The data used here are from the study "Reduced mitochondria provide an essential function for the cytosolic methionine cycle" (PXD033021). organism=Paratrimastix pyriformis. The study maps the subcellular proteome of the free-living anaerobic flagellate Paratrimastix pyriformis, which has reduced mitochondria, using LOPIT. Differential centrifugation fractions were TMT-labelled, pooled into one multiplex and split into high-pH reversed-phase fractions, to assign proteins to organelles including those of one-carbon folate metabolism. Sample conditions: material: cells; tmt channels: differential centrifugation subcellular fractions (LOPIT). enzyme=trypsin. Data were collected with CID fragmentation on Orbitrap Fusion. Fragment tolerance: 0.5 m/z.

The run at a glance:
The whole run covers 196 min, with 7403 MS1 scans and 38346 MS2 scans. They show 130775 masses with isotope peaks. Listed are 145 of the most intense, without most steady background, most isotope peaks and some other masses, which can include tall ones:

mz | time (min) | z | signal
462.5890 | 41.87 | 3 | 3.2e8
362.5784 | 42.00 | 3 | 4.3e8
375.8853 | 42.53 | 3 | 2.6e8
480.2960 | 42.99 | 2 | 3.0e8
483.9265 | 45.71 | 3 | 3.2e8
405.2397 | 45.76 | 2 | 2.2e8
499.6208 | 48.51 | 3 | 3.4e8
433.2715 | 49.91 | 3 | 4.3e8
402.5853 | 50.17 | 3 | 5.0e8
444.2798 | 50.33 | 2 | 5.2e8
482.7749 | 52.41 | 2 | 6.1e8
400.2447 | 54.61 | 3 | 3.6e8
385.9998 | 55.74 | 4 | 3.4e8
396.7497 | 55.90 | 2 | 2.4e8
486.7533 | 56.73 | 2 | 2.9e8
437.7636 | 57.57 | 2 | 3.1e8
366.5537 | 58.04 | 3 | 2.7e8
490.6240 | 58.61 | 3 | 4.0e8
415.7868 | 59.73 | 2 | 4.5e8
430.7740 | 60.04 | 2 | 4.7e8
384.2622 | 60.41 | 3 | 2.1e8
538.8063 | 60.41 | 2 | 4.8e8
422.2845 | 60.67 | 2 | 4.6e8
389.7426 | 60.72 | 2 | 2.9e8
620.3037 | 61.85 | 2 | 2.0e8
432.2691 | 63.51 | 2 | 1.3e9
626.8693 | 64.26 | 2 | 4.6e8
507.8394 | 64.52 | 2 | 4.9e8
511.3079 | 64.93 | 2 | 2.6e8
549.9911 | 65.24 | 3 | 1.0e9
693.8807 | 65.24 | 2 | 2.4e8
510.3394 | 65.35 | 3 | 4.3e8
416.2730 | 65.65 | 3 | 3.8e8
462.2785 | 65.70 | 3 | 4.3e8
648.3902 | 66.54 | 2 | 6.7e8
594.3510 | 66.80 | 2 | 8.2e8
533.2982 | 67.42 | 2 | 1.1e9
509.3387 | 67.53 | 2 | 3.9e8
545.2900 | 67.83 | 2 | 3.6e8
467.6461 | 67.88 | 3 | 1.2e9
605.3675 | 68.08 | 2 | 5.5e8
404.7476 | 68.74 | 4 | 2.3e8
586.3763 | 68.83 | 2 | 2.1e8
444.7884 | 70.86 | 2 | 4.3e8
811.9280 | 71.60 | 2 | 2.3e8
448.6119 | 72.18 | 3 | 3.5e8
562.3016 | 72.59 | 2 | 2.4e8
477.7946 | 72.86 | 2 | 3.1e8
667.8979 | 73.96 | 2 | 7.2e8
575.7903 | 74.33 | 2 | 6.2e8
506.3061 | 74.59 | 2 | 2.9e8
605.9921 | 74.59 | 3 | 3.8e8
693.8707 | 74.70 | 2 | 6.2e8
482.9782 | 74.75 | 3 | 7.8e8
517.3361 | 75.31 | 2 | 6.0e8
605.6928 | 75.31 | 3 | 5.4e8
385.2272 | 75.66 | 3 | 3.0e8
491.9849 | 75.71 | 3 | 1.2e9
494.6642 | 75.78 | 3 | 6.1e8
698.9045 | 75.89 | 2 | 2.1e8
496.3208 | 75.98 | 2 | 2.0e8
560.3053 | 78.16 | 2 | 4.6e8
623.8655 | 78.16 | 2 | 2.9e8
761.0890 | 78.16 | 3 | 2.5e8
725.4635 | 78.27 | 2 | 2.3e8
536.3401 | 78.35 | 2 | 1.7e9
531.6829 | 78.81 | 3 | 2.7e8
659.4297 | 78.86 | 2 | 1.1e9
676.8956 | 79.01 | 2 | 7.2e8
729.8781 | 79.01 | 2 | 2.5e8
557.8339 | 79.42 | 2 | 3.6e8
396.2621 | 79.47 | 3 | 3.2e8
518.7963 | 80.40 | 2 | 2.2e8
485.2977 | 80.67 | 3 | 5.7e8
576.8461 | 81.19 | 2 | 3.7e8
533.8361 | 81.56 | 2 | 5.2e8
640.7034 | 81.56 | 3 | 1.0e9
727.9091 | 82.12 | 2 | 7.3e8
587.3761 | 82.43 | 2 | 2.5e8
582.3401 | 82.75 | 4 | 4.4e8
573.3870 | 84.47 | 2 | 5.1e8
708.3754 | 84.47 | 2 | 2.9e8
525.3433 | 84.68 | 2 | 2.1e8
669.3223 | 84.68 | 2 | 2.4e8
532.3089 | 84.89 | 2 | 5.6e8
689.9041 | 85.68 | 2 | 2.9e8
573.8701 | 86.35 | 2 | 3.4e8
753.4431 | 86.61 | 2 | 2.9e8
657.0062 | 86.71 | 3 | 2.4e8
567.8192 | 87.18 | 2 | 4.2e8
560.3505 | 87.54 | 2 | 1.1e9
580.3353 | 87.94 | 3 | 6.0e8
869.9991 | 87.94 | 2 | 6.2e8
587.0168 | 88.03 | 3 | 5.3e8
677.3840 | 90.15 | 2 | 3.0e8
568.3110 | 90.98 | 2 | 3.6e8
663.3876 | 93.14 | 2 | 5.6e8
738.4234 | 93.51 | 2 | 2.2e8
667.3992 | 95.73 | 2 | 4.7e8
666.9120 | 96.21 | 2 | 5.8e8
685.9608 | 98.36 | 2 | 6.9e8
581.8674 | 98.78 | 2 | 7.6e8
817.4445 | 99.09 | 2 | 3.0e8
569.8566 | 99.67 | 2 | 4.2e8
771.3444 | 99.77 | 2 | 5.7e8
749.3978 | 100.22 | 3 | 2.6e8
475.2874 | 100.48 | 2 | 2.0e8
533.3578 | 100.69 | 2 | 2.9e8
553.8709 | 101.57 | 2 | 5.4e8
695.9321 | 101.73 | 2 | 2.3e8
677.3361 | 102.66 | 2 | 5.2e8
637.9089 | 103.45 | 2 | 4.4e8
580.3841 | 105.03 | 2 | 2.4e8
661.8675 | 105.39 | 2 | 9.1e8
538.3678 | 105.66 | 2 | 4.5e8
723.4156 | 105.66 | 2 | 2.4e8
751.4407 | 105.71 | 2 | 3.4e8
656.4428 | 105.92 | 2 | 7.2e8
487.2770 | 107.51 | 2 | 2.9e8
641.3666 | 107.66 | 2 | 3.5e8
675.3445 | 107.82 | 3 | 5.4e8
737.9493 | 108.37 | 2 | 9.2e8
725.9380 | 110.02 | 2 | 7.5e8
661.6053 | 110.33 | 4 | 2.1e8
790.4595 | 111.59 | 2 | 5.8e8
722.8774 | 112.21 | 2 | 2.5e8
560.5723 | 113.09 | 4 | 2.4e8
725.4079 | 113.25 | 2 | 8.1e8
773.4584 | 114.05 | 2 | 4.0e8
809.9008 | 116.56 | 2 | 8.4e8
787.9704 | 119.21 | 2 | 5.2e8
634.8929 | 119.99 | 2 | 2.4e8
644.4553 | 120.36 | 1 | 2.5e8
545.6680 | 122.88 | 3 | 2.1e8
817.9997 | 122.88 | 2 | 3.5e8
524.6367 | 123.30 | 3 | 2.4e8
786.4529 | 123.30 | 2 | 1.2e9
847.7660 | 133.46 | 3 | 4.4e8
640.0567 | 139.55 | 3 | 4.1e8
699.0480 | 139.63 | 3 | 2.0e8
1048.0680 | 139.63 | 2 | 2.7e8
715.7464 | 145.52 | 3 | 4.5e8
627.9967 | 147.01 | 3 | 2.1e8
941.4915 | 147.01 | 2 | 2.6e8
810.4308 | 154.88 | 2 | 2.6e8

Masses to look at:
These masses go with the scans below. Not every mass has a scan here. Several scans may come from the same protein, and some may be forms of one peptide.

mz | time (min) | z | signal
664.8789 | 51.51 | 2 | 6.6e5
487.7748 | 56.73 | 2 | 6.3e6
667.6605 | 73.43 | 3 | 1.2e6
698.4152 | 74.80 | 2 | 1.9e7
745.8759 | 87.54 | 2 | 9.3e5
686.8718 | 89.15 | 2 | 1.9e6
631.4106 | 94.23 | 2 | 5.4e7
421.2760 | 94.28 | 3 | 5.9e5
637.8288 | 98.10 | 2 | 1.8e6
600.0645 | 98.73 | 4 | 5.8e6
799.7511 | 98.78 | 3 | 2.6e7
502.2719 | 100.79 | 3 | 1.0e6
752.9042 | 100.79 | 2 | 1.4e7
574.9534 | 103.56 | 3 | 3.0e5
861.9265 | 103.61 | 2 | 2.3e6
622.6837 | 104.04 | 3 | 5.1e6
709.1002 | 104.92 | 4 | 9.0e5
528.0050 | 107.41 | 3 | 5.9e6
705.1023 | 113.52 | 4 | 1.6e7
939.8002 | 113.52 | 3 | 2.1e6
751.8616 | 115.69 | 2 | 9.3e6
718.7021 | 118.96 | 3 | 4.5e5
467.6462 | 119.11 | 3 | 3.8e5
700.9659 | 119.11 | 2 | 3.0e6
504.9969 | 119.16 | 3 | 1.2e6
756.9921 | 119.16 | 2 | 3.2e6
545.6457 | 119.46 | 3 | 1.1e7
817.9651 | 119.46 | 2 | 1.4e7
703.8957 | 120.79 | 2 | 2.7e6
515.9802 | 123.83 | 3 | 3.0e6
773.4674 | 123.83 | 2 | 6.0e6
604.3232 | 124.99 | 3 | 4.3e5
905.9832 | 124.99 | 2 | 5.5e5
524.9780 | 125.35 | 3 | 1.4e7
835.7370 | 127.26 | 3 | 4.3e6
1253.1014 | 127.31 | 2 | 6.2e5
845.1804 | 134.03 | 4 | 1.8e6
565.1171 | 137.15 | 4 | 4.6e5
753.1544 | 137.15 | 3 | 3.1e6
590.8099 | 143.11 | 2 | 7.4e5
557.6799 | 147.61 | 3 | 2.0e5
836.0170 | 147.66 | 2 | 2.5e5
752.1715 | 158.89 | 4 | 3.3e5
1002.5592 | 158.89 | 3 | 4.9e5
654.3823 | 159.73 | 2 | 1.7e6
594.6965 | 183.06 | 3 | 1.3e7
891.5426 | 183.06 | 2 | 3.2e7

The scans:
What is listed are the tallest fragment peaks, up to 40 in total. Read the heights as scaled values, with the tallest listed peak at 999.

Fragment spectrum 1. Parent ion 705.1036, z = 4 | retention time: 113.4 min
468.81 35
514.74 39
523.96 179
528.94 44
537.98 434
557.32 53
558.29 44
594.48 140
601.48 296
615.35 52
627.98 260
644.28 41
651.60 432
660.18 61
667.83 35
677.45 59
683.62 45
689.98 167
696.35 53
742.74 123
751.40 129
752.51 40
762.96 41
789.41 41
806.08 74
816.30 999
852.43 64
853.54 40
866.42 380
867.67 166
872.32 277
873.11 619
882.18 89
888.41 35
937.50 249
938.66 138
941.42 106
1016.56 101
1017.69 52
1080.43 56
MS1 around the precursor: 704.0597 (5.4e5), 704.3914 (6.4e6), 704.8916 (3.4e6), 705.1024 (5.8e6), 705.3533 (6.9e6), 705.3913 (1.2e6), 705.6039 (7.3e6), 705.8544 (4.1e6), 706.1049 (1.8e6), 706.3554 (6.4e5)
Ranked matches:
#1 (+229.16)-FMQDDAHIFVRPDQVEQEIDR | near certain, 99%
Protein: threonine--tRNA ligase (PAPYR_30, A0ABQ8UUP6)
Peak identities:
537.98 b7^2
594.48 b8^2
601.48 b13^3
627.98 y15^3
651.60 y16^3
667.83 b9^2
689.98 y17^3
742.74 y12^2
751.40 b4
752.51 b4+i
789.41 y6
816.30 y13^2
866.42 b5
872.32 y14^2
882.18 b20^3
888.41 y7
937.50 b6
938.66 b6+i
941.42 y15^2
1016.56 y8
1017.69 y8+i

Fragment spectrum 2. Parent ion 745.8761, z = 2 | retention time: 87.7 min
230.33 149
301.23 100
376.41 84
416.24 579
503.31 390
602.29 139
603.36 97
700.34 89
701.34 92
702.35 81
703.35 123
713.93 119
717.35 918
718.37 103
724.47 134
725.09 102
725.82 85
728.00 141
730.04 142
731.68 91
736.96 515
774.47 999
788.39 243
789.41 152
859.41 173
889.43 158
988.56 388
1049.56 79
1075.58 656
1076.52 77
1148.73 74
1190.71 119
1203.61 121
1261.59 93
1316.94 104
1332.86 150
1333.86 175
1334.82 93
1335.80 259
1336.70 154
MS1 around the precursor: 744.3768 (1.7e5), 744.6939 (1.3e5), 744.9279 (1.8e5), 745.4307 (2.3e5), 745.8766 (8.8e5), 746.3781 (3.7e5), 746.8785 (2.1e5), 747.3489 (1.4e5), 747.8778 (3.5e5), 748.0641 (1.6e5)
Ranked matches:
#1 (+229.16)-ADWDAAESQLR | near certain, 99%
Protein: threonine--tRNA ligase (PAPYR_30, A0ABQ8UUP6)
Peak identities:
301.23 b1
416.24 y3 or b2
503.31 y4
602.29 b3
700.34 b4-17
703.35 y6
717.35 b4
718.37 b4+i
736.96 precursor-18^2
774.47 y7
788.39 b5
789.41 b5+i
859.41 b6
889.43 y8
988.56 b7
1075.58 y9
1076.52 y9+i
1190.71 y10
1203.61 b9

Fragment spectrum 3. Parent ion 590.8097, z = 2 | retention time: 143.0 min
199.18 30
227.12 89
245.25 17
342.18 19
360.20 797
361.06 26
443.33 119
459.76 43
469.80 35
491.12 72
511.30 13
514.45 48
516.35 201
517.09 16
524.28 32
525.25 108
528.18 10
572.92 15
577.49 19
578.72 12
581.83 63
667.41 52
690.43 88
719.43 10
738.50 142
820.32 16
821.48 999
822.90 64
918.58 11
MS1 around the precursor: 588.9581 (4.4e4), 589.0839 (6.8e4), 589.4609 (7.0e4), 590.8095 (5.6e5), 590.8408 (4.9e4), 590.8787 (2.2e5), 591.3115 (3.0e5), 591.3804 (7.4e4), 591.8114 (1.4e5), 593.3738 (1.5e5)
Ranked matches:
#1 (+229.16)-VTFLMPED | near certain, 99%
Protein: threonine--tRNA ligase (PAPYR_30, A0ABQ8UUP6)
Peak identities:
360.20 y3
361.06 y3+i
491.12 y4
581.83 precursor-18^2
690.43 b4
821.48 b5
918.58 b6

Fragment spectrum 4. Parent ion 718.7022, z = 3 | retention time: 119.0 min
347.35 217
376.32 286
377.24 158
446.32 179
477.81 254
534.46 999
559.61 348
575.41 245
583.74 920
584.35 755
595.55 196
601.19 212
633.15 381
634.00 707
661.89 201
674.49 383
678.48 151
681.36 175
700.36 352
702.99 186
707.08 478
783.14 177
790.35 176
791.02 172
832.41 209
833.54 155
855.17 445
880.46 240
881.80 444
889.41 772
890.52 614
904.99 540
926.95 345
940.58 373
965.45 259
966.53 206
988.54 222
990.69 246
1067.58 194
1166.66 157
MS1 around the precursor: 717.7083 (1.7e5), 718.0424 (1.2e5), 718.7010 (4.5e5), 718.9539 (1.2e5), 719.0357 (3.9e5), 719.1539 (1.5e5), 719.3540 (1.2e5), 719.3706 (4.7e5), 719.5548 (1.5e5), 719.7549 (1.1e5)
Ranked matches:
#1 (+229.16)-ANYNMMLVVGQEEVATR | near certain, 99%
Protein: threonine--tRNA ligase (PAPYR_30, A0ABQ8UUP6)
Peak identities:
347.35 y3
446.32 y4
477.81 b6^2
575.41 y5
583.74 b8^2
601.19 y11^2
633.15 b9^2
661.89 b10^2
674.49 b4-18
790.35 b12^2
832.41 y7
855.17 b13^2
889.41 y8
988.54 y9
990.69 b16^2
1067.58 b7
1166.66 b8

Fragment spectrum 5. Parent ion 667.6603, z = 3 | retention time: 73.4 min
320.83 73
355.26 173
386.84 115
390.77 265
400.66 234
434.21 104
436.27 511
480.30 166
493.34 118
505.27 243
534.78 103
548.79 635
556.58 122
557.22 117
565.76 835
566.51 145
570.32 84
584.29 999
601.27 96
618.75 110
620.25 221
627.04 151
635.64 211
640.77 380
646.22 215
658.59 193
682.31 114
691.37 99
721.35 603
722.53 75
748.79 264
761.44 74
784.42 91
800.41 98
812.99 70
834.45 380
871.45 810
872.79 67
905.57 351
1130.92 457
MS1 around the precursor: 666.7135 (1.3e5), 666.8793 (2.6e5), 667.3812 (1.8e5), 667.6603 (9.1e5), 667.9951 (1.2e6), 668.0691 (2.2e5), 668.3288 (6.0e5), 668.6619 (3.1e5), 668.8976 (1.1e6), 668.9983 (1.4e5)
Ranked matches:
#1 (+229.16)-IHC(+57.02)C(+57.02)APQALTDAGMAR | near certain, 99%
Protein: Ubiquitin-like domain-containing protein (PAPYR_2218, A0ABQ8UPV4)
Peak identities:
320.83 b3^2
400.66 b4^2
434.21 y4
436.27 b5^2
480.30 b2
505.27 y5
548.79 b7^2
565.76 y11^2
584.29 b8^2
601.27 y12^2
620.25 y6
640.77 b9^2
682.31 b10-18^2
691.37 b10^2
721.35 y7
722.53 y7+i
748.79 b11^2
761.44 y14^2
784.42 b12^2
800.41 b4
812.99 b13^2
834.45 y8
871.45 b5
905.57 y9

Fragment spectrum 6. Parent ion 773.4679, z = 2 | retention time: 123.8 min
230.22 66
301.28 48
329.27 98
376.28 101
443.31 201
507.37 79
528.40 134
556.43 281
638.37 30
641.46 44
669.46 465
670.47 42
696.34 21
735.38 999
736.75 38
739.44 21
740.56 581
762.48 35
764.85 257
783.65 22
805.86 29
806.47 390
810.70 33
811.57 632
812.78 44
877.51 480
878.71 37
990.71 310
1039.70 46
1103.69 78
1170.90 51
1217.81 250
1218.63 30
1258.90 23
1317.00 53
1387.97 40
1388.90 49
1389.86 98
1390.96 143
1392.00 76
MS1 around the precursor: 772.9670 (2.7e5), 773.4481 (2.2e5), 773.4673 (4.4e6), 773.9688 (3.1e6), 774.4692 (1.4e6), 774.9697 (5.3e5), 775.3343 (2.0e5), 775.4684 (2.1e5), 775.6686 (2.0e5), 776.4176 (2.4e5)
Ranked matches:
#1 (+229.16)-VNLLAAPMMK(+229.16) | near certain, 99%
Protein: Arp2/3 complex 34 kDa subunit (PAPYR_7674, A0ABQ8UEU1)
Peak identities:
301.28 a1
329.27 b1
376.28 y1
443.31 b2
507.37 y2
528.40 a3
556.43 b3
638.37 y3
641.46 a4
669.46 b4
670.47 b4+i
735.38 y4
740.56 b5
764.85 precursor-18^2
783.65 a6
806.47 y5
811.57 b6
877.51 y6
990.71 y7
1039.70 b8
1103.69 y8
1217.81 y9
1218.63 y9+i

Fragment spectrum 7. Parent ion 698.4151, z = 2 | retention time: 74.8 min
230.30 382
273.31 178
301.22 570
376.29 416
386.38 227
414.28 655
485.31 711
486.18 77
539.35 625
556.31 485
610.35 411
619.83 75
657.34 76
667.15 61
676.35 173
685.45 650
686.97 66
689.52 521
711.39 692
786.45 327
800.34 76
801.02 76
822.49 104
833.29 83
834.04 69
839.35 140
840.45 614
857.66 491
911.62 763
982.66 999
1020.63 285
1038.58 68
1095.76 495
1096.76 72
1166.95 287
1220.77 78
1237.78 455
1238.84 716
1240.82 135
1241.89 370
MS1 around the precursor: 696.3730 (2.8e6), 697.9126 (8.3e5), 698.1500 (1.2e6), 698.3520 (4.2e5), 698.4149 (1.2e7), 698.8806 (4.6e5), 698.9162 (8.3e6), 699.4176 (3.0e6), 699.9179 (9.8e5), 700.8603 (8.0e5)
Ranked matches:
#1 (+229.16)-AIAAETAYK(+229.16) | near certain, 99%
Protein: Coiled-coil domain-containing protein 47 (PAPYR_8039, A0ABQ8UEV3)
Peak identities:
273.31 a1
301.22 b1
376.29 y1
386.38 a2
414.28 b2
485.31 b3
486.18 b3+i
539.35 y2
556.31 b4
610.35 y3
657.34 a5
685.45 b5
689.52 precursor-18^2
711.39 y4
786.45 b6
822.49 y5-18
839.35 b7-18
840.45 y5
911.62 y6
982.66 y7
1020.63 b8
1095.76 y8
1096.76 y8+i

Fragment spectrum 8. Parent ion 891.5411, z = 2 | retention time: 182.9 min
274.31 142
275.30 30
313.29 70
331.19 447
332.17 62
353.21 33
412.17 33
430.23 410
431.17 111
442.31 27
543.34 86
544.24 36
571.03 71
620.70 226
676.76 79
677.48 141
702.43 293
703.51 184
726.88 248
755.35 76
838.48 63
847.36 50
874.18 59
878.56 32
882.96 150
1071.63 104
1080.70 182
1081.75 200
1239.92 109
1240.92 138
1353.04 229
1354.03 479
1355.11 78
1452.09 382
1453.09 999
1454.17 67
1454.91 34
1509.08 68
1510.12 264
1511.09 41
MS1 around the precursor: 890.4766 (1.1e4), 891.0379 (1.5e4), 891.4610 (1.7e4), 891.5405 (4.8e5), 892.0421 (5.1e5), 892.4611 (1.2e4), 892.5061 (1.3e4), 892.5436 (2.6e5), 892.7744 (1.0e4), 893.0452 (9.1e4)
Ranked matches:
#1 (+229.16)-LVFIPINNVIVGPSA | very likely, 90%
Protein: Uncharacterized protein (PAPYR_78, A0ABQ8UZS9)
Peak identities:
274.31 y3
313.29 y4-18
331.19 y4
412.17 y5-18
430.23 y5
431.17 y5+i
442.31 b2
543.34 y6
544.24 y6+i
702.43 b4
882.96 precursor-18^2
1080.70 y11
1239.92 b9
1353.04 b10
1452.09 b11
1509.08 b12

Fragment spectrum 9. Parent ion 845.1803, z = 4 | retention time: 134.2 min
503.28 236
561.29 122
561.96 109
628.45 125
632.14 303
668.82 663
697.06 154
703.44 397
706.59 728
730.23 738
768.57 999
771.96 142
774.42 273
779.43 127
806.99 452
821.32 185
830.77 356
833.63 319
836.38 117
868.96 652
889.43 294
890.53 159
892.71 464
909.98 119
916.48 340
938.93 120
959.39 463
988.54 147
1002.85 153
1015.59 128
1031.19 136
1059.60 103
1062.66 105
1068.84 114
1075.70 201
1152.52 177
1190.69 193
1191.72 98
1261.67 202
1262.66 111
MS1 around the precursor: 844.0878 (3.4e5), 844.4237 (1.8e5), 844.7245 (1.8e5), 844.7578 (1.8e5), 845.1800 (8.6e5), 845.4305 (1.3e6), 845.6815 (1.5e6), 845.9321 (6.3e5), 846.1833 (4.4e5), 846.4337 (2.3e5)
Relative to scan 2, the neutral mass is about 1886.95 Da heavier. Shared peaks include that scan's y4, y6, y7, y8, y9 and y10.
Ranked matches:
#1 (+229.16)-YTLELSTRPDHYLGQLADWDAAESQLR | near certain, 99%
Protein: threonine--tRNA ligase (PAPYR_30, A0ABQ8UUP6)
Peak identities:
503.28 y4
632.14 y5
668.82 b15^3
697.06 y18^3
703.44 y6
706.59 b16^3
730.23 b17^3
768.57 b18^3
774.42 y7
830.77 b19^3
868.96 b20^3
889.43 y8
890.53 y8+i
892.71 b21^3
916.48 b22^3
938.93 b14^2
959.39 b23^3
988.54 b24^3
1002.85 b15^2
1031.19 b25^3
1068.84 b26^3
1075.70 y9
1152.52 b18^2
1190.69 y10
1191.72 y10+i
1261.67 y11
1262.66 y11+i

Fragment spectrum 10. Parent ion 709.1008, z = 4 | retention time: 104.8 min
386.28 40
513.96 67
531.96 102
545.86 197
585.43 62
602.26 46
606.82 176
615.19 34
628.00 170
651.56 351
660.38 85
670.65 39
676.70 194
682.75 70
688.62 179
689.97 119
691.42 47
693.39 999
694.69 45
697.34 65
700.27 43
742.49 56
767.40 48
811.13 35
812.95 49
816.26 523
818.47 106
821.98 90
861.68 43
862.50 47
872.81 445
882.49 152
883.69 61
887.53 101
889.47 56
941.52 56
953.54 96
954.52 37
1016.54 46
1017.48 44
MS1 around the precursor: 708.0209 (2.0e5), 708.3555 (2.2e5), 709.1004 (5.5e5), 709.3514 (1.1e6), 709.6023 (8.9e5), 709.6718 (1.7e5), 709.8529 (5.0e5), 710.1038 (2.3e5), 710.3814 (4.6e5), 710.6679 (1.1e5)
Relative to scan 1, the neutral mass is about 15.99 Da heavier. The peaks in common include scan 1's y8, y12^2, y13^2, y14^2, y15^3, y16^3 and y17^3. Shifted by that mass, divided by the ion's charge: scan 1's b4 to 767.40, b5 to 882.49, b6 to 953.54, b7^2 to 545.86, b20^3 to 887.53.
Ranked matches:
#1 (+229.16)-FM(+15.99)QDDAHIFVRPDQVEQEIDR | near certain, 99%
Protein: threonine--tRNA ligase (PAPYR_30, A0ABQ8UUP6)
Peak identities:
545.86 b7^2
615.19 y10^2
628.00 y15^3
651.56 y16^3
660.38 y5
689.97 y17^3
742.49 y12^2
767.40 b4
816.26 y13^2
872.81 y14^2
882.49 b5
887.53 b20^3
953.54 b6
954.52 b6+i
1016.54 y8

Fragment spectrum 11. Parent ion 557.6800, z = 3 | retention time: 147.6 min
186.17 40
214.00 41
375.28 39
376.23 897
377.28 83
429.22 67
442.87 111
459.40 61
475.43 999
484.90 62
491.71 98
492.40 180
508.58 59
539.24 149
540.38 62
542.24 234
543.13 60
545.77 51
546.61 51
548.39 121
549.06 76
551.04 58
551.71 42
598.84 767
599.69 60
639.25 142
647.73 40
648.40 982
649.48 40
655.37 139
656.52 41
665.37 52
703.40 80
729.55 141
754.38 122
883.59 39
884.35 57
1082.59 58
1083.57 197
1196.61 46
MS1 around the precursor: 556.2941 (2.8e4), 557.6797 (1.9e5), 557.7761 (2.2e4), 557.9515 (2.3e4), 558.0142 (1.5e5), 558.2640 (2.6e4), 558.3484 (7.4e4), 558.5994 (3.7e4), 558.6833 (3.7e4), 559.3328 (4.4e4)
Ranked matches:
#1 NVQSLLVTLDLVK(+229.16) | near certain, 99%
Protein: Coiled-coil domain-containing protein 47 (PAPYR_8039, A0ABQ8UEV3)
Peak identities:
186.17 a2
214.00 b2
376.23 y1
377.28 y1+i
429.22 b4
459.40 y6^2
475.43 y2
484.90 b9^2
542.24 b5
543.13 b5+i
551.71 precursor-18^3
598.84 b11^2
639.25 b12-18^2
648.40 b12^2
655.37 b6
665.37 y10^2
703.40 y4
729.55 y11^2
754.38 b7
1083.57 b10
1196.61 b11

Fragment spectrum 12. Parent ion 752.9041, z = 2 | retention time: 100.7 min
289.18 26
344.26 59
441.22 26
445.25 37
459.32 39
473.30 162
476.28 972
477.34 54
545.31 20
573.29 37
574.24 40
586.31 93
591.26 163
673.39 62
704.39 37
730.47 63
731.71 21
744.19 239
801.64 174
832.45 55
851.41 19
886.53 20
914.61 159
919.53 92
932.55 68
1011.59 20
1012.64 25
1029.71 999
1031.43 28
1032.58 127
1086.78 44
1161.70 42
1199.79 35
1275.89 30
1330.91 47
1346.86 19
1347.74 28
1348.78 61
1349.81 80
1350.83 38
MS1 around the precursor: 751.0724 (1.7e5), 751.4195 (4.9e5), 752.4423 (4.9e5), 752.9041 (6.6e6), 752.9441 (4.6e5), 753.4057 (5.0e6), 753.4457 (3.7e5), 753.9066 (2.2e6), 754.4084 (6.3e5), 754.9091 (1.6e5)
Ranked matches:
#1 (+229.16)-NELSGALN(+0.98)GLMR | near certain, 99%
Protein: threonine--tRNA ligase (PAPYR_30, A0ABQ8UUP6)
Peak identities:
289.18 y2-17
344.26 b1
445.25 a2
459.32 y4-17
473.30 b2
476.28 y4
477.34 y4+i
573.29 y5-18
574.24 y5-17
586.31 b3
591.26 y5
673.39 b4
704.39 y6
730.47 b5
744.19 precursor-18^2
801.64 b6
832.45 y8
886.53 a7
914.61 b7
919.53 y9
1011.59 b8-18
1012.64 b8-17
1029.71 b8
1032.58 y10
1086.78 b9
1161.70 y11
1199.79 b10
1330.91 b11

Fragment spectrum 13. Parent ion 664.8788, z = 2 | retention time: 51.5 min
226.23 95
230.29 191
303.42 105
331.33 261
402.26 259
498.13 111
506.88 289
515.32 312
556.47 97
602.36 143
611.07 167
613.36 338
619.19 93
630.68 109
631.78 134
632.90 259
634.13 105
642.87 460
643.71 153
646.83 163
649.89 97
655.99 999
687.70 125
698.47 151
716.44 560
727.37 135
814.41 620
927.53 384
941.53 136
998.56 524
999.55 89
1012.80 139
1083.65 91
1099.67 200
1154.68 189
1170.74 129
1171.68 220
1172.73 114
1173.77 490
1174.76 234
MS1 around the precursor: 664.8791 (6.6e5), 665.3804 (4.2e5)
Ranked matches:
#1 (+229.16)-TALSNPQAAAR | near certain, 99%
Protein: threonine--tRNA ligase (PAPYR_30, A0ABQ8UUP6)
Peak identities:
331.33 b1
402.26 b2
515.32 b3
602.36 b4
613.36 y6
655.99 precursor-18^2
698.47 b5-18
716.44 b5
727.37 y7
814.41 y8
927.53 y9
941.53 b7
998.56 y10
999.55 y10+i
1083.65 b9
1154.68 b10

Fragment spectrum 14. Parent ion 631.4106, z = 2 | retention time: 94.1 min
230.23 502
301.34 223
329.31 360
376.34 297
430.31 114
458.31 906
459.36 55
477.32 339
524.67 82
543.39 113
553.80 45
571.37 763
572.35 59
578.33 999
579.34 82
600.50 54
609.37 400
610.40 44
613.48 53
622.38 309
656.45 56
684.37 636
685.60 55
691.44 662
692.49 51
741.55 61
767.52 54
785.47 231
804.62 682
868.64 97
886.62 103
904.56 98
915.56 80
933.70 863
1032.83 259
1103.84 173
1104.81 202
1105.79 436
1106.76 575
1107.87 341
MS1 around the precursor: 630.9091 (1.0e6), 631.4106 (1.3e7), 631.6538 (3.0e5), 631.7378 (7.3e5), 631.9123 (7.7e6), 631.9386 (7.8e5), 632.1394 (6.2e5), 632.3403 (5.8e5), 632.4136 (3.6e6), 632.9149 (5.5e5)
Ranked matches:
#1 (+229.16)-VELITTK(+229.16) | near certain, 99%
Protein: threonine--tRNA ligase (PAPYR_30, A0ABQ8UUP6)
Peak identities:
301.34 a1
329.31 b1
376.34 y1
430.31 a2
458.31 b2
477.32 y2
543.39 a3
571.37 b3
572.35 b3+i
578.33 y3
579.34 y3+i
622.38 precursor-18^2
656.45 a4
684.37 b4
691.44 y4
692.49 y4+i
767.52 b5-18
785.47 b5
804.62 y5
868.64 b6-18
886.62 b6
915.56 y6-18
933.70 y6

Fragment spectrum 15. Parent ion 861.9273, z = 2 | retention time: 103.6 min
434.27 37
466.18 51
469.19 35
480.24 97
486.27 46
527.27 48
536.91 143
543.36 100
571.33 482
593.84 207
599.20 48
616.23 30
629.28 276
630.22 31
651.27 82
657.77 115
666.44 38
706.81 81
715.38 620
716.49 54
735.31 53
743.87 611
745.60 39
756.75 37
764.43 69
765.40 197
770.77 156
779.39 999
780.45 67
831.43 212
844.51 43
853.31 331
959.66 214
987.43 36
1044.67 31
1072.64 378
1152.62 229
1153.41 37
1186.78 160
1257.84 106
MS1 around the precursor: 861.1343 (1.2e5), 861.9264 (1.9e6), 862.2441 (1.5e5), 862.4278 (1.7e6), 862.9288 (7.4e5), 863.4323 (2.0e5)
Ranked matches:
#1 (+229.16)-FGHPYQINAGDGAF | near certain, 99%
Protein: threonine--tRNA ligase (PAPYR_30, A0ABQ8UUP6)
Peak identities:
434.27 b2
466.18 y5
536.91 b7^2
543.36 a3
571.33 b3
593.84 b8^2
651.27 y7
715.38 b11^2
743.87 b12^2
764.43 y8
779.39 b13^2
831.43 b5
853.31 precursor-18^2
959.66 b6
1044.67 a7
1072.64 b7
1152.62 y11
1186.78 b8
1257.84 b9

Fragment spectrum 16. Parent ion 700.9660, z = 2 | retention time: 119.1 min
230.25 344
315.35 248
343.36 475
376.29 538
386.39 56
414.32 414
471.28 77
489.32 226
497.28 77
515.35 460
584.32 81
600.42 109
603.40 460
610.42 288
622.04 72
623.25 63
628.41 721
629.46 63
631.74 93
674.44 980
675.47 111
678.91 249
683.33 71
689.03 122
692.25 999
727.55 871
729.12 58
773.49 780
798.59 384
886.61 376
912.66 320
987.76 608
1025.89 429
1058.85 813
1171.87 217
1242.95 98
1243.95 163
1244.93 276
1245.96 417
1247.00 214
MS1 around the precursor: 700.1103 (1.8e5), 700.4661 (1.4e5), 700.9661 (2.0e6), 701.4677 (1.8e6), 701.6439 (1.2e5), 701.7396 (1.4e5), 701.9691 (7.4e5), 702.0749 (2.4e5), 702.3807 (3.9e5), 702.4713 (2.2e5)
Ranked matches:
#1 (+229.16)-IATLVANIK(+229.16) | near certain, 99%
Protein: Arp2/3 complex 34 kDa subunit (PAPYR_7674, A0ABQ8UEU1)
Peak identities:
315.35 a1
343.36 b1
376.29 y1
386.39 a2
414.32 b2
471.28 y2-18
489.32 y2
497.28 b3-18
515.35 b3
600.42 a4
603.40 y3
610.42 b4-18
628.41 b4
629.46 b4+i
674.44 y4
675.47 y4+i
692.25 precursor-18^2
727.55 b5
773.49 y5
798.59 b6
886.61 y6
912.66 b7
987.76 y7
1058.85 y8

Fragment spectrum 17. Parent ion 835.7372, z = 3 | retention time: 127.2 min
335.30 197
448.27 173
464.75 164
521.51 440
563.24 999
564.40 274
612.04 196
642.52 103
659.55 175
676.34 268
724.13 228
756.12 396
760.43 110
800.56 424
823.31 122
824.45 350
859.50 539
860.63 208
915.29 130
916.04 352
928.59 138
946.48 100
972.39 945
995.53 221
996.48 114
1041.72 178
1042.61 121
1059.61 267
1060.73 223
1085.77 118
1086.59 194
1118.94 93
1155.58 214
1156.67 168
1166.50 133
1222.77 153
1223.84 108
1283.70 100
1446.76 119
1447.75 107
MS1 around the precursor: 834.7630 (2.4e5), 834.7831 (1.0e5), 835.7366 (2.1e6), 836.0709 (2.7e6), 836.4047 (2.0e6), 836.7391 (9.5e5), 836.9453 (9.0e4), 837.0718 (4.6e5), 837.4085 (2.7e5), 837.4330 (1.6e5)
Ranked matches:
#1 (+229.16)-AAESATVSIYQC(+57.02)GDFIDLC(+57.02)R | near certain, 99%
Protein: threonine--tRNA ligase (PAPYR_30, A0ABQ8UUP6)
Peak identities:
335.30 y2
448.27 y3
563.24 y4
564.40 y4+i
612.04 b10^2
642.52 y10^2
676.34 y5
724.13 y11^2
756.12 b12^2
760.43 b6
859.50 b7
860.63 b7+i
928.59 b8-18
946.48 b8
972.39 b16^2
995.53 y8
996.48 y8+i
1041.72 b9-18
1042.61 b9-18+i
1059.61 b9
1060.73 b9+i
1155.58 y9
1156.67 y9+i
1166.50 b19^2
1222.77 b10
1223.84 b10+i
1283.70 y10
1446.76 y11
1447.75 y11+i

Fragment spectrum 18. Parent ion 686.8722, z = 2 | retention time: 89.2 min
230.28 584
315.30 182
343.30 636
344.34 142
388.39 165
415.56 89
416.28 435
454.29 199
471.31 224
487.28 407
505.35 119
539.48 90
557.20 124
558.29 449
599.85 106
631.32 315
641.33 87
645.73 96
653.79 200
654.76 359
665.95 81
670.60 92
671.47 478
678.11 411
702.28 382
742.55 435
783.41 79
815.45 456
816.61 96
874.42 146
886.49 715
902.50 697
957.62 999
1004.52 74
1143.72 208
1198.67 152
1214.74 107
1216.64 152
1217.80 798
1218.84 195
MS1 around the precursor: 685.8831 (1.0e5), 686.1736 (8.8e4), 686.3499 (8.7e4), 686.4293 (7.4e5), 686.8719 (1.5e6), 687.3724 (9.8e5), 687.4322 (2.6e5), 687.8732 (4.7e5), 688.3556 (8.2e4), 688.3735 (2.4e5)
Ranked matches:
#1 (+229.16)-GQDDLGAALGAR | long shot, 35%
#2 (+229.16)-GQDDGLAALGAR | long shot, 5%
The order of two neighbouring residues is in doubt.
Protein: Membrane-associated DHHC5a zinc finger protein (PAPYR_6088, A0ABQ8UJ68), if the peptide is right
Peak identities, assuming the first:
416.28 y4
487.28 y5
558.29 y6
678.11 precursor-18^2
815.45 b6
816.61 b6+i
886.49 b7
957.62 b8
1198.67 b11

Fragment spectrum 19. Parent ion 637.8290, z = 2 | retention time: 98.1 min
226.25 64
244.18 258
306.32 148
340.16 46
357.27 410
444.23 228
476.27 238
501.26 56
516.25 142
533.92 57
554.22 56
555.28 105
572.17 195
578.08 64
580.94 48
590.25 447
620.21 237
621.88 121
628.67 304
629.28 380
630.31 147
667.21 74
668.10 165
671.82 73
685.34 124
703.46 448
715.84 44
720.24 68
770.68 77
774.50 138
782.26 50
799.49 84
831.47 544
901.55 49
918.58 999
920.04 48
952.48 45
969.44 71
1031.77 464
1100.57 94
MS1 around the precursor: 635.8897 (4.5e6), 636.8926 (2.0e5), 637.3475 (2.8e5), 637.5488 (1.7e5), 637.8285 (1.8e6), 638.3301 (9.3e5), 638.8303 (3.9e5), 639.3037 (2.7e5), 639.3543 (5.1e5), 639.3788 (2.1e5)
Relative to scan 12, the neutral mass is about 230.15 Da lighter. Recurring here: that scan's y4. Shifted by that mass: that scan's b8 to 799.49, b10 to 969.44, b11 to 1100.57.
Ranked matches:
#1 NELSGALNGLMR | near certain, 99%
Protein: threonine--tRNA ligase (PAPYR_30, A0ABQ8UUP6)
Peak identities:
226.25 b2-18
244.18 b2
306.32 y2
340.16 b3-17
357.27 b3
444.23 b4
476.27 y4
501.26 b5
516.25 y10^2
554.22 b6-18
555.28 b6-17
580.94 y11^2
590.25 y5
629.28 precursor-18^2
685.34 b7
703.46 y6
774.50 y7
799.49 b8
831.47 y8
901.55 y9-17
918.58 y9
952.48 b10-17
969.44 b10
1031.77 y10
1100.57 b11

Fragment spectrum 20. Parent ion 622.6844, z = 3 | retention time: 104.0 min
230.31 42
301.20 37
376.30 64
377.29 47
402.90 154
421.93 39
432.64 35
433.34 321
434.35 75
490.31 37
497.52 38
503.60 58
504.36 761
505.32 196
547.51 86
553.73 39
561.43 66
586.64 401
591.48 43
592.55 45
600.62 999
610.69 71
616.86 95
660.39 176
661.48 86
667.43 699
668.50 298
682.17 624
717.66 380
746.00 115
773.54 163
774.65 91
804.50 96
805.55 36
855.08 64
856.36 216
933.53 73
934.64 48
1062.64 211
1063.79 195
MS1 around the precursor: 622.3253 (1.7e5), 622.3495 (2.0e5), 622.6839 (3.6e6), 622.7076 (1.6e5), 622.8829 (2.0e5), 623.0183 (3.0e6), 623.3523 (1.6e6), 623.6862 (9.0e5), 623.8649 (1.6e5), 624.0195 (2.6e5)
Ranked matches:
#1 (+229.16)-FIAVIC(+57.02)EHYAGK(+229.16) | near certain, 99%
Protein: threonine--tRNA ligase (PAPYR_30, A0ABQ8UUP6)
Peak identities:
376.30 y1
377.29 b1
402.90 y5^2 or y8^3
433.34 y2
434.35 y2+i
490.31 b2
504.36 y3
505.32 y3+i
547.51 y7^2
561.43 b3
591.48 b8-18^2
600.62 b8^2
616.86 precursor-18^3
660.39 b4
661.48 b4+i
667.43 y4
668.50 y4+i
682.17 b9^2
717.66 b10^2
773.54 b5
774.65 b5+i
804.50 y5
805.55 y5+i
1062.64 b7

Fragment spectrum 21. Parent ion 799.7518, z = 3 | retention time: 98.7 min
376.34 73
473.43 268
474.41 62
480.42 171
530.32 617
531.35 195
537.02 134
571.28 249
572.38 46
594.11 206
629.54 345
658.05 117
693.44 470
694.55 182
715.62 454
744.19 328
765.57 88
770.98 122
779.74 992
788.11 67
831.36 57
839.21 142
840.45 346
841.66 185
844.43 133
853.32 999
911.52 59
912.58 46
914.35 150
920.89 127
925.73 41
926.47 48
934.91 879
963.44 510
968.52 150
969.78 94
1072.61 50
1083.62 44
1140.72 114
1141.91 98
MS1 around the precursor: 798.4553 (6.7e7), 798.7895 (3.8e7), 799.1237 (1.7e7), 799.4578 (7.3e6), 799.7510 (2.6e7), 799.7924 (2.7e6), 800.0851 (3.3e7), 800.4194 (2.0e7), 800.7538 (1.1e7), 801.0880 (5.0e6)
Against scan 15, this peptide measures about 674.39 Da heavier. Recurring here: that scan's b3, b5, b7, b7^2, b8^2, b11^2, b12^2 and b13^2. Shifted by that mass: scan 15's y5 to 1140.72 (y9 here).
Ranked matches:
#1 (+229.16)-FGHPYQINAGDGAFYGPK(+229.16) | near certain, 99%
Protein: threonine--tRNA ligase (PAPYR_30, A0ABQ8UUP6)
Peak identities:
376.34 y1
473.43 y2
474.41 y2+i
480.42 b6^2
530.32 y3
531.35 y3+i
537.02 b7^2
571.28 b3
572.38 b3+i
594.11 b8^2
629.54 b9^2
658.05 b10^2
693.44 y4
694.55 y4+i
715.62 b11^2
744.19 b12^2
779.74 b13^2
831.36 b5
840.45 y5
853.32 b14^2
911.52 y6
914.35 y15^2
934.91 b15^2
963.44 b16^2
968.52 y7
1072.61 b7
1083.62 y8
1140.72 y9
1141.91 y9+i

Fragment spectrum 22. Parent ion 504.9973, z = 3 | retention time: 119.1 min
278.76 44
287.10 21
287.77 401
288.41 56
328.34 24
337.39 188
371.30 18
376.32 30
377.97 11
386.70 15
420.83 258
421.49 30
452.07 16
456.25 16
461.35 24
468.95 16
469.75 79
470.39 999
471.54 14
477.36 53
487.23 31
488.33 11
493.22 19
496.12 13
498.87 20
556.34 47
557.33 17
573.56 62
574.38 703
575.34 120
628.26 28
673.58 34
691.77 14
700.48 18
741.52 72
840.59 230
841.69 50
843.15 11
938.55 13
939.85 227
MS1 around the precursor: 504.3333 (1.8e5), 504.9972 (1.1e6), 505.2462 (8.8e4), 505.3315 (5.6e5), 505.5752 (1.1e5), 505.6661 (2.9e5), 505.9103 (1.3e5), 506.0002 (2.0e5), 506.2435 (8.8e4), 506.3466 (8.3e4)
Ranked matches:
#1 (+229.16)-LVN(+0.98)AIVVPTK(+229.16) | very likely, 95%
Protein: Uncharacterized protein (PAPYR_78, A0ABQ8UZS9)
Peak identities:
287.77 y3^2
337.39 y4^2
376.32 y1
420.83 b6^2
461.35 b7-18^2
470.39 b7^2
477.36 y2
556.34 y3-18
574.38 y3
575.34 y3+i
673.58 y4
741.52 b5
840.59 b6
841.69 b6+i

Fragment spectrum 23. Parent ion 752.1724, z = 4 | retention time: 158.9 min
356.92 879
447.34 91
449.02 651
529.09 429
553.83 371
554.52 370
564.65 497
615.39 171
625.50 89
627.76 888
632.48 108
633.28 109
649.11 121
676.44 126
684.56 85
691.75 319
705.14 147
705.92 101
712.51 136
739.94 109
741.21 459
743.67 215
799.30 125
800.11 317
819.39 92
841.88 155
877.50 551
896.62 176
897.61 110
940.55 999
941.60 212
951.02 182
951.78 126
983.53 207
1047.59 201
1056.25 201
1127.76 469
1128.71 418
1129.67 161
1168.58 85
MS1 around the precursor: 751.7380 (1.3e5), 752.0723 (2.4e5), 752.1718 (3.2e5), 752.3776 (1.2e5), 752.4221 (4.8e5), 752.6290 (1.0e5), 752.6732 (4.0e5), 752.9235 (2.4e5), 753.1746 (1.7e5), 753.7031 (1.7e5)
Ranked matches:
#1 (+229.16)-IEVLEADGAPALTDGAFPLPSPPAAK(+229.16) | very likely, 90%
Protein: Ubiquitin-like domain-containing protein (PAPYR_2218, A0ABQ8UPV4)
Peak identities:
356.92 y5^2
447.34 y2
449.02 y7^2
553.83 y9^2
615.39 y4
684.56 b4
691.75 y12^2
705.14 b12^2
712.51 y5
739.94 y13-18^2
799.30 y6 or y14^2
841.88 b15^2
896.62 y7
897.61 y7+i
1127.76 b9
1128.71 b9+i

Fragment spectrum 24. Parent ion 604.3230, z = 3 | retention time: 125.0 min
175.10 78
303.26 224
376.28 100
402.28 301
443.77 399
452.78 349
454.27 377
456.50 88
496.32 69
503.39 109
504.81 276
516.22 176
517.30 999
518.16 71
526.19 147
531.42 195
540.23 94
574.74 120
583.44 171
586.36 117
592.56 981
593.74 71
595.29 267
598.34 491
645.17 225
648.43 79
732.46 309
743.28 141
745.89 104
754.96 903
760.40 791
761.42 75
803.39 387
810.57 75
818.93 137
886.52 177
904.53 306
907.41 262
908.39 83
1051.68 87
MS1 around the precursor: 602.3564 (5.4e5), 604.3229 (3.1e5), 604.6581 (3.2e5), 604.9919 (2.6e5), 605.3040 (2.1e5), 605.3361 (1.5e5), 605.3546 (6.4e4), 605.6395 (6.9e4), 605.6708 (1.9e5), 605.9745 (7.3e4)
Ranked matches:
#1 (+229.16)-IIFEATFDENVQR | near certain, 99%
Protein: Coiled-coil domain-containing protein 47 (PAPYR_8039, A0ABQ8UEV3)
Peak identities:
175.10 y1
303.26 y2
402.28 y3
443.77 b6-18^2
452.78 b6^2
454.27 y7^2
504.81 y8^2
516.22 y4
517.30 b7-18^2
526.19 b7^2
531.42 y9-18^2
540.23 y9^2
574.74 b8-18^2
586.36 b3-17
598.34 precursor-18^3
648.43 b9^2
732.46 b4
743.28 y6-17
745.89 b11-18^2
754.96 b11^2
760.40 y6
761.42 y6+i
803.39 b5
818.93 b12^2
886.52 b6-18
904.53 b6
907.41 y7
908.39 y7+i
1051.68 b7

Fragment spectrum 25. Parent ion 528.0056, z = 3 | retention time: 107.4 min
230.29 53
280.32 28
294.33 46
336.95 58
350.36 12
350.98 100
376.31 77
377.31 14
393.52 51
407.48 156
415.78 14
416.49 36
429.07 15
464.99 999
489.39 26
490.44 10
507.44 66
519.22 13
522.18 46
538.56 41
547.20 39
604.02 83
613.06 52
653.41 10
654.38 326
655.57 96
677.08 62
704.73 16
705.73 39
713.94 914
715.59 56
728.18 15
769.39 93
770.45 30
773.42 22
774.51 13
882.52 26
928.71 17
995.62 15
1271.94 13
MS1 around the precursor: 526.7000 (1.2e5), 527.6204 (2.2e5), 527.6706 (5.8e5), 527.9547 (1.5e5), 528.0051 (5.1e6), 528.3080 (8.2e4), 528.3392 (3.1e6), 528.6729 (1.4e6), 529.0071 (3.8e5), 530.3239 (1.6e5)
Ranked matches:
#1 (+229.16)-K(+229.16)LIDFMK(+229.16) | likely, 70%
#2 (+229.16)-K(+229.16)LLDFMK(+229.16) | long shot, 30%
The sequence fits with Ile and with Leu.
Protein: threonine--tRNA ligase (PAPYR_30, A0ABQ8UUP6)
Peak identities, assuming the first:
294.33 b1^2
350.98 b2^2
376.31 y1
377.31 y1+i
407.48 b3^2
464.99 b4^2
507.44 y2
522.18 precursor-18^3
538.56 b5^2
604.02 b6^2
654.38 y3
655.57 y3+i
769.39 y4
770.45 y4+i
882.52 y5
928.71 b4
995.62 y6

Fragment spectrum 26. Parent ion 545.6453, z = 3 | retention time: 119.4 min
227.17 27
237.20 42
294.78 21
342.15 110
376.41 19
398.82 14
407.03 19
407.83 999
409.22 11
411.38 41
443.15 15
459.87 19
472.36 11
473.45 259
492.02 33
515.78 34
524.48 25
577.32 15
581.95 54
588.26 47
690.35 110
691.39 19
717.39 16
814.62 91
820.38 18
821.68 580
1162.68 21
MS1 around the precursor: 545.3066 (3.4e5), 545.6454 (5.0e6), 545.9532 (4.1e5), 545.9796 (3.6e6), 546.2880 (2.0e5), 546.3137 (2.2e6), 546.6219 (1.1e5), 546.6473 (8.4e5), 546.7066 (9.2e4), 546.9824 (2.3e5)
Compared with scan 3, this peptide measures about 454.31 Da heavier. Shared peaks include scan 3's b4 and b5. Shifted by that mass: that scan's y3 to 814.62 (y5 here).
Ranked matches:
#1 (+229.16)-VTFLMPEDPK(+229.16) | near certain, 99%
Protein: threonine--tRNA ligase (PAPYR_30, A0ABQ8UUP6)
Peak identities:
237.20 y2^2
294.78 y3^2
407.83 y5^2
411.38 b5^2
473.45 y2 or y6^2
524.48 b7^2
581.95 b8^2
588.26 y3
690.35 b4
691.39 b4+i
814.62 y5
821.68 b5
1162.68 b8

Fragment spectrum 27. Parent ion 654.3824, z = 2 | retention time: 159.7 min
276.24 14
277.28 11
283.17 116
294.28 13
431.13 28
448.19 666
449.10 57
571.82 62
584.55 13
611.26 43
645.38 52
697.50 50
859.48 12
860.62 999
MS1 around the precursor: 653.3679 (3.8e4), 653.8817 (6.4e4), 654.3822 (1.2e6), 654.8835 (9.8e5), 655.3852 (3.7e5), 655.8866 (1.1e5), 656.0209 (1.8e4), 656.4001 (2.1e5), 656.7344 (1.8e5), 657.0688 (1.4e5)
Ranked matches:
#1 (+229.16)-LLQLYPGQF | near certain, 99%
Protein: Coiled-coil domain-containing protein 47 (PAPYR_8039, A0ABQ8UEV3)
Peak identities:
276.24 y2-18
294.28 y2
431.13 y4-17
448.19 y4
449.10 y4+i
611.26 y5
645.38 precursor-18^2
697.50 b4
860.62 b5

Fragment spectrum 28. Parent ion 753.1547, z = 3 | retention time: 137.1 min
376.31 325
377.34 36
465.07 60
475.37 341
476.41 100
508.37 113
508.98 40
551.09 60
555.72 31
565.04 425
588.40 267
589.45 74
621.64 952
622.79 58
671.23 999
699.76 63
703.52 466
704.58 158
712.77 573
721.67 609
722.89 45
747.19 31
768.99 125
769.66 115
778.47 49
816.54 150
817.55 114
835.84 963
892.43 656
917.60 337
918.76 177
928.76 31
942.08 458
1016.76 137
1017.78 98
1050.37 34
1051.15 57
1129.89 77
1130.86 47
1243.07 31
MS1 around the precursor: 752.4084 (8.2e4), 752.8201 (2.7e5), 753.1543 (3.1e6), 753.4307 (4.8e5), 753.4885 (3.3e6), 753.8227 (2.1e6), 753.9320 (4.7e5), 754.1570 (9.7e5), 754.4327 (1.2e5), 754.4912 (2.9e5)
Against scan 11, this peptide measures about 586.42 Da heavier. Recurring here: scan 11's y1, y2 and y4. Moved by the same mass, divided by the ion's charge: that scan's b11^2 to 892.43 (b12^2 here), b12^2 to 942.08 (b13^2 here).
Ranked matches:
#1 (+229.16)-K(+229.16)NVQSLLVTLDLVK(+229.16) | near certain, 98%
Protein: Coiled-coil domain-containing protein 47 (PAPYR_8039, A0ABQ8UEV3)
Peak identities:
376.31 y1
377.34 y1+i
465.07 b4^2
475.37 y2
476.41 y2+i
508.37 b5^2
508.98 y7^2
565.04 b6^2
588.40 y3
589.45 y3+i
621.64 b7^2
671.23 b8^2
703.52 y4
704.58 y4+i
721.67 b9^2
747.19 precursor-18^3
768.99 b10-18^2
816.54 y5
835.84 b11^2 or y13^2
892.43 b12^2
917.60 y6
918.76 y6+i
928.76 b4
942.08 b13^2
1016.76 y7
1017.78 y7+i
1129.89 y8
1130.86 y8+i

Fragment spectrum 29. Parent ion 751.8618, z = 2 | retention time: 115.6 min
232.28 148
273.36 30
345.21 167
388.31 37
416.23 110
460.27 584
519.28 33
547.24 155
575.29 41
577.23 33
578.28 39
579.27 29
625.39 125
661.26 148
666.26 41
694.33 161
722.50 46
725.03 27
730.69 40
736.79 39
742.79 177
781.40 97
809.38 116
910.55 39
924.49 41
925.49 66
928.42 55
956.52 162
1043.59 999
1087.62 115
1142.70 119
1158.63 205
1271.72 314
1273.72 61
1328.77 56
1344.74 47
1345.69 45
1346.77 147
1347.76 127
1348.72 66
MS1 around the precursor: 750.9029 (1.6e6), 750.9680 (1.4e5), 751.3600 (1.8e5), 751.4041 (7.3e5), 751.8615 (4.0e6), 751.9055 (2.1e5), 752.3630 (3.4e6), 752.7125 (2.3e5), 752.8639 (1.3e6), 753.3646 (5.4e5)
Ranked matches:
#1 (+229.16)-DAMFSFDVEGR | near certain, 99%
Protein: threonine--tRNA ligase (PAPYR_30, A0ABQ8UUP6)
Peak identities:
232.28 y2
345.21 b1
388.31 a2
416.23 b2
460.27 y4
519.28 a3
547.24 b3
575.29 y5
666.26 a4
694.33 b4
722.50 y6
742.79 precursor-18^2
781.40 b5
809.38 y7
910.55 b6-18
928.42 b6
956.52 y8
1043.59 b7
1087.62 y9
1142.70 b8
1158.63 y10
1271.72 b9
1328.77 b10

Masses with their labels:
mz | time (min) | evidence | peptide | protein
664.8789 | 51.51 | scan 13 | (+229.16)-TALSNPQAAAR | threonine--tRNA ligase (A0ABQ8UUP6)
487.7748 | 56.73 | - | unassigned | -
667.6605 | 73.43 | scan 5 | (+229.16)-IHC(+57.02)C(+57.02)APQALTDAGMAR | Ubiquitin-like domain-containing protein (A0ABQ8UPV4)
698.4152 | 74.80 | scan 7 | (+229.16)-AIAAETAYK(+229.16) | Coiled-coil domain-containing protein 47 (A0ABQ8UEV3)
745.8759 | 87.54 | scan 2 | (+229.16)-ADWDAAESQLR | threonine--tRNA ligase (A0ABQ8UUP6)
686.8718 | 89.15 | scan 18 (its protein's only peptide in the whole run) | (+229.16)-GQDDLGAALGAR (only a guess) | Membrane-associated DHHC5a zinc finger protein (A0ABQ8UJ68), if the peptide is right (rests on one peptide)
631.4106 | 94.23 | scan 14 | (+229.16)-VELITTK(+229.16) | threonine--tRNA ligase (A0ABQ8UUP6)
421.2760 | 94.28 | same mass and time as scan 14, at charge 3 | (+229.16)-VELITTK(+229.16) | threonine--tRNA ligase (A0ABQ8UUP6)
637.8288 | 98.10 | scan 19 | NELSGALNGLMR | threonine--tRNA ligase (A0ABQ8UUP6)
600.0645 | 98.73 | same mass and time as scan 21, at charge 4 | (+229.16)-FGHPYQINAGDGAFYGPK(+229.16) | threonine--tRNA ligase (A0ABQ8UUP6)
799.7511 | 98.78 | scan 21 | (+229.16)-FGHPYQINAGDGAFYGPK(+229.16) | threonine--tRNA ligase (A0ABQ8UUP6)
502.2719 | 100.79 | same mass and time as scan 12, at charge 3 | (+229.16)-NELSGALN(+0.98)GLMR | threonine--tRNA ligase (A0ABQ8UUP6)
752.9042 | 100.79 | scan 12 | (+229.16)-NELSGALN(+0.98)GLMR | threonine--tRNA ligase (A0ABQ8UUP6)
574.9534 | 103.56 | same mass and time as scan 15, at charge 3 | (+229.16)-FGHPYQINAGDGAF | threonine--tRNA ligase (A0ABQ8UUP6)
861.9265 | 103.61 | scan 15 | (+229.16)-FGHPYQINAGDGAF | threonine--tRNA ligase (A0ABQ8UUP6)
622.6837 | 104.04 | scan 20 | (+229.16)-FIAVIC(+57.02)EHYAGK(+229.16) | threonine--tRNA ligase (A0ABQ8UUP6)
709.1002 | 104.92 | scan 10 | (+229.16)-FM(+15.99)QDDAHIFVRPDQVEQEIDR | threonine--tRNA ligase (A0ABQ8UUP6)
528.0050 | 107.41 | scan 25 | (+229.16)-K(+229.16)LIDFMK(+229.16) (I or L uncertain) | threonine--tRNA ligase (A0ABQ8UUP6)
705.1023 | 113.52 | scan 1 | (+229.16)-FMQDDAHIFVRPDQVEQEIDR | threonine--tRNA ligase (A0ABQ8UUP6)
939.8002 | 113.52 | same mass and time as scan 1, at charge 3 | (+229.16)-FMQDDAHIFVRPDQVEQEIDR | threonine--tRNA ligase (A0ABQ8UUP6)
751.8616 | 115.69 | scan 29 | (+229.16)-DAMFSFDVEGR | threonine--tRNA ligase (A0ABQ8UUP6)
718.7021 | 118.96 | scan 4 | (+229.16)-ANYNMMLVVGQEEVATR | threonine--tRNA ligase (A0ABQ8UUP6)
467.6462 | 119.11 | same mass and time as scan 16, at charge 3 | (+229.16)-IATLVANIK(+229.16) | Arp2/3 complex 34 kDa subunit (A0ABQ8UEU1)
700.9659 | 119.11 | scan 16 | (+229.16)-IATLVANIK(+229.16) | Arp2/3 complex 34 kDa subunit (A0ABQ8UEU1)
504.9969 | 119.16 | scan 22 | (+229.16)-LVN(+0.98)AIVVPTK(+229.16) | Uncharacterized protein (A0ABQ8UZS9)
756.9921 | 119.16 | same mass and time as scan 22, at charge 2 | (+229.16)-LVN(+0.98)AIVVPTK(+229.16) | Uncharacterized protein (A0ABQ8UZS9)
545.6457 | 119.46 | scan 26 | (+229.16)-VTFLMPEDPK(+229.16) | threonine--tRNA ligase (A0ABQ8UUP6)
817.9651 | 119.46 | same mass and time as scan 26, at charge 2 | (+229.16)-VTFLMPEDPK(+229.16) | threonine--tRNA ligase (A0ABQ8UUP6)
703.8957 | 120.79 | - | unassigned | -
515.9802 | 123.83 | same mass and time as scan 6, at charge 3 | (+229.16)-VNLLAAPMMK(+229.16) | Arp2/3 complex 34 kDa subunit (A0ABQ8UEU1)
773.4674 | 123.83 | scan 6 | (+229.16)-VNLLAAPMMK(+229.16) | Arp2/3 complex 34 kDa subunit (A0ABQ8UEU1)
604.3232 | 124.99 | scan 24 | (+229.16)-IIFEATFDENVQR | Coiled-coil domain-containing protein 47 (A0ABQ8UEV3)
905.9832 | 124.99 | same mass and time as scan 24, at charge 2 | (+229.16)-IIFEATFDENVQR | Coiled-coil domain-containing protein 47 (A0ABQ8UEV3)
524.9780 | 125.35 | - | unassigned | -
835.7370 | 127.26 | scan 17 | (+229.16)-AAESATVSIYQC(+57.02)GDFIDLC(+57.02)R | threonine--tRNA ligase (A0ABQ8UUP6)
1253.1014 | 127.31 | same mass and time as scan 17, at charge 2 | (+229.16)-AAESATVSIYQC(+57.02)GDFIDLC(+57.02)R | threonine--tRNA ligase (A0ABQ8UUP6)
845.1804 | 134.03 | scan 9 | (+229.16)-YTLELSTRPDHYLGQLADWDAAESQLR | threonine--tRNA ligase (A0ABQ8UUP6)
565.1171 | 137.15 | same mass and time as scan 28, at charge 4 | (+229.16)-K(+229.16)NVQSLLVTLDLVK(+229.16) | Coiled-coil domain-containing protein 47 (A0ABQ8UEV3)
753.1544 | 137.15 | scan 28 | (+229.16)-K(+229.16)NVQSLLVTLDLVK(+229.16) | Coiled-coil domain-containing protein 47 (A0ABQ8UEV3)
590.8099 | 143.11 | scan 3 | (+229.16)-VTFLMPED | threonine--tRNA ligase (A0ABQ8UUP6)
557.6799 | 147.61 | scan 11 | NVQSLLVTLDLVK(+229.16) | Coiled-coil domain-containing protein 47 (A0ABQ8UEV3)
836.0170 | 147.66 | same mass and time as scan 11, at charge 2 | NVQSLLVTLDLVK(+229.16) | Coiled-coil domain-containing protein 47 (A0ABQ8UEV3)
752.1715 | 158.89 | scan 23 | (+229.16)-IEVLEADGAPALTDGAFPLPSPPAAK(+229.16) | Ubiquitin-like domain-containing protein (A0ABQ8UPV4)
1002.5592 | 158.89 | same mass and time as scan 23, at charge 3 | (+229.16)-IEVLEADGAPALTDGAFPLPSPPAAK(+229.16) | Ubiquitin-like domain-containing protein (A0ABQ8UPV4)
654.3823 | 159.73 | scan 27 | (+229.16)-LLQLYPGQF | Coiled-coil domain-containing protein 47 (A0ABQ8UEV3)
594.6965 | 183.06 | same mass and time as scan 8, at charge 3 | (+229.16)-LVFIPINNVIVGPSA | Uncharacterized protein (A0ABQ8UZS9)
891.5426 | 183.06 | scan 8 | (+229.16)-LVFIPINNVIVGPSA | Uncharacterized protein (A0ABQ8UZS9)

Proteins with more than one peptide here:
- Scans 1, 2, 3, 4, 9, 10, 12, 13, 14, 15, 17, 19, 20, 21, 25, 26 and 29: 15 peptides of threonine--tRNA ligase (PAPYR_30, A0ABQ8UUP6). These scans cover residues 27-37, 64-73, 163-189, 282-288, 321-331, 370-381, 385-405, 421-447, 453-470, 599-610 and 666-682 of its 717 residues.
- Scans 5 and 23: 2 peptides of Ubiquitin-like domain-containing protein (PAPYR_2218, A0ABQ8UPV4). These scans cover residues 258-273 and 403-428 of its 585 residues.
- Scans 6 and 16: 2 peptides of Arp2/3 complex 34 kDa subunit (PAPYR_7674, A0ABQ8UEU1). These scans cover residues 72-90 of its 267 residues.
- Scans 7, 11, 24, 27 and 28: 5 peptides of Coiled-coil domain-containing protein 47 (PAPYR_8039, A0ABQ8UEV3). These scans cover residues 113-126, 145-157, 217-225 and 377-385 of its 444 residues.
- Scans 8 and 22: 2 peptides of Uncharacterized protein (PAPYR_78, A0ABQ8UZS9). These scans cover residues 4-13 and 57-71 of its 71 residues.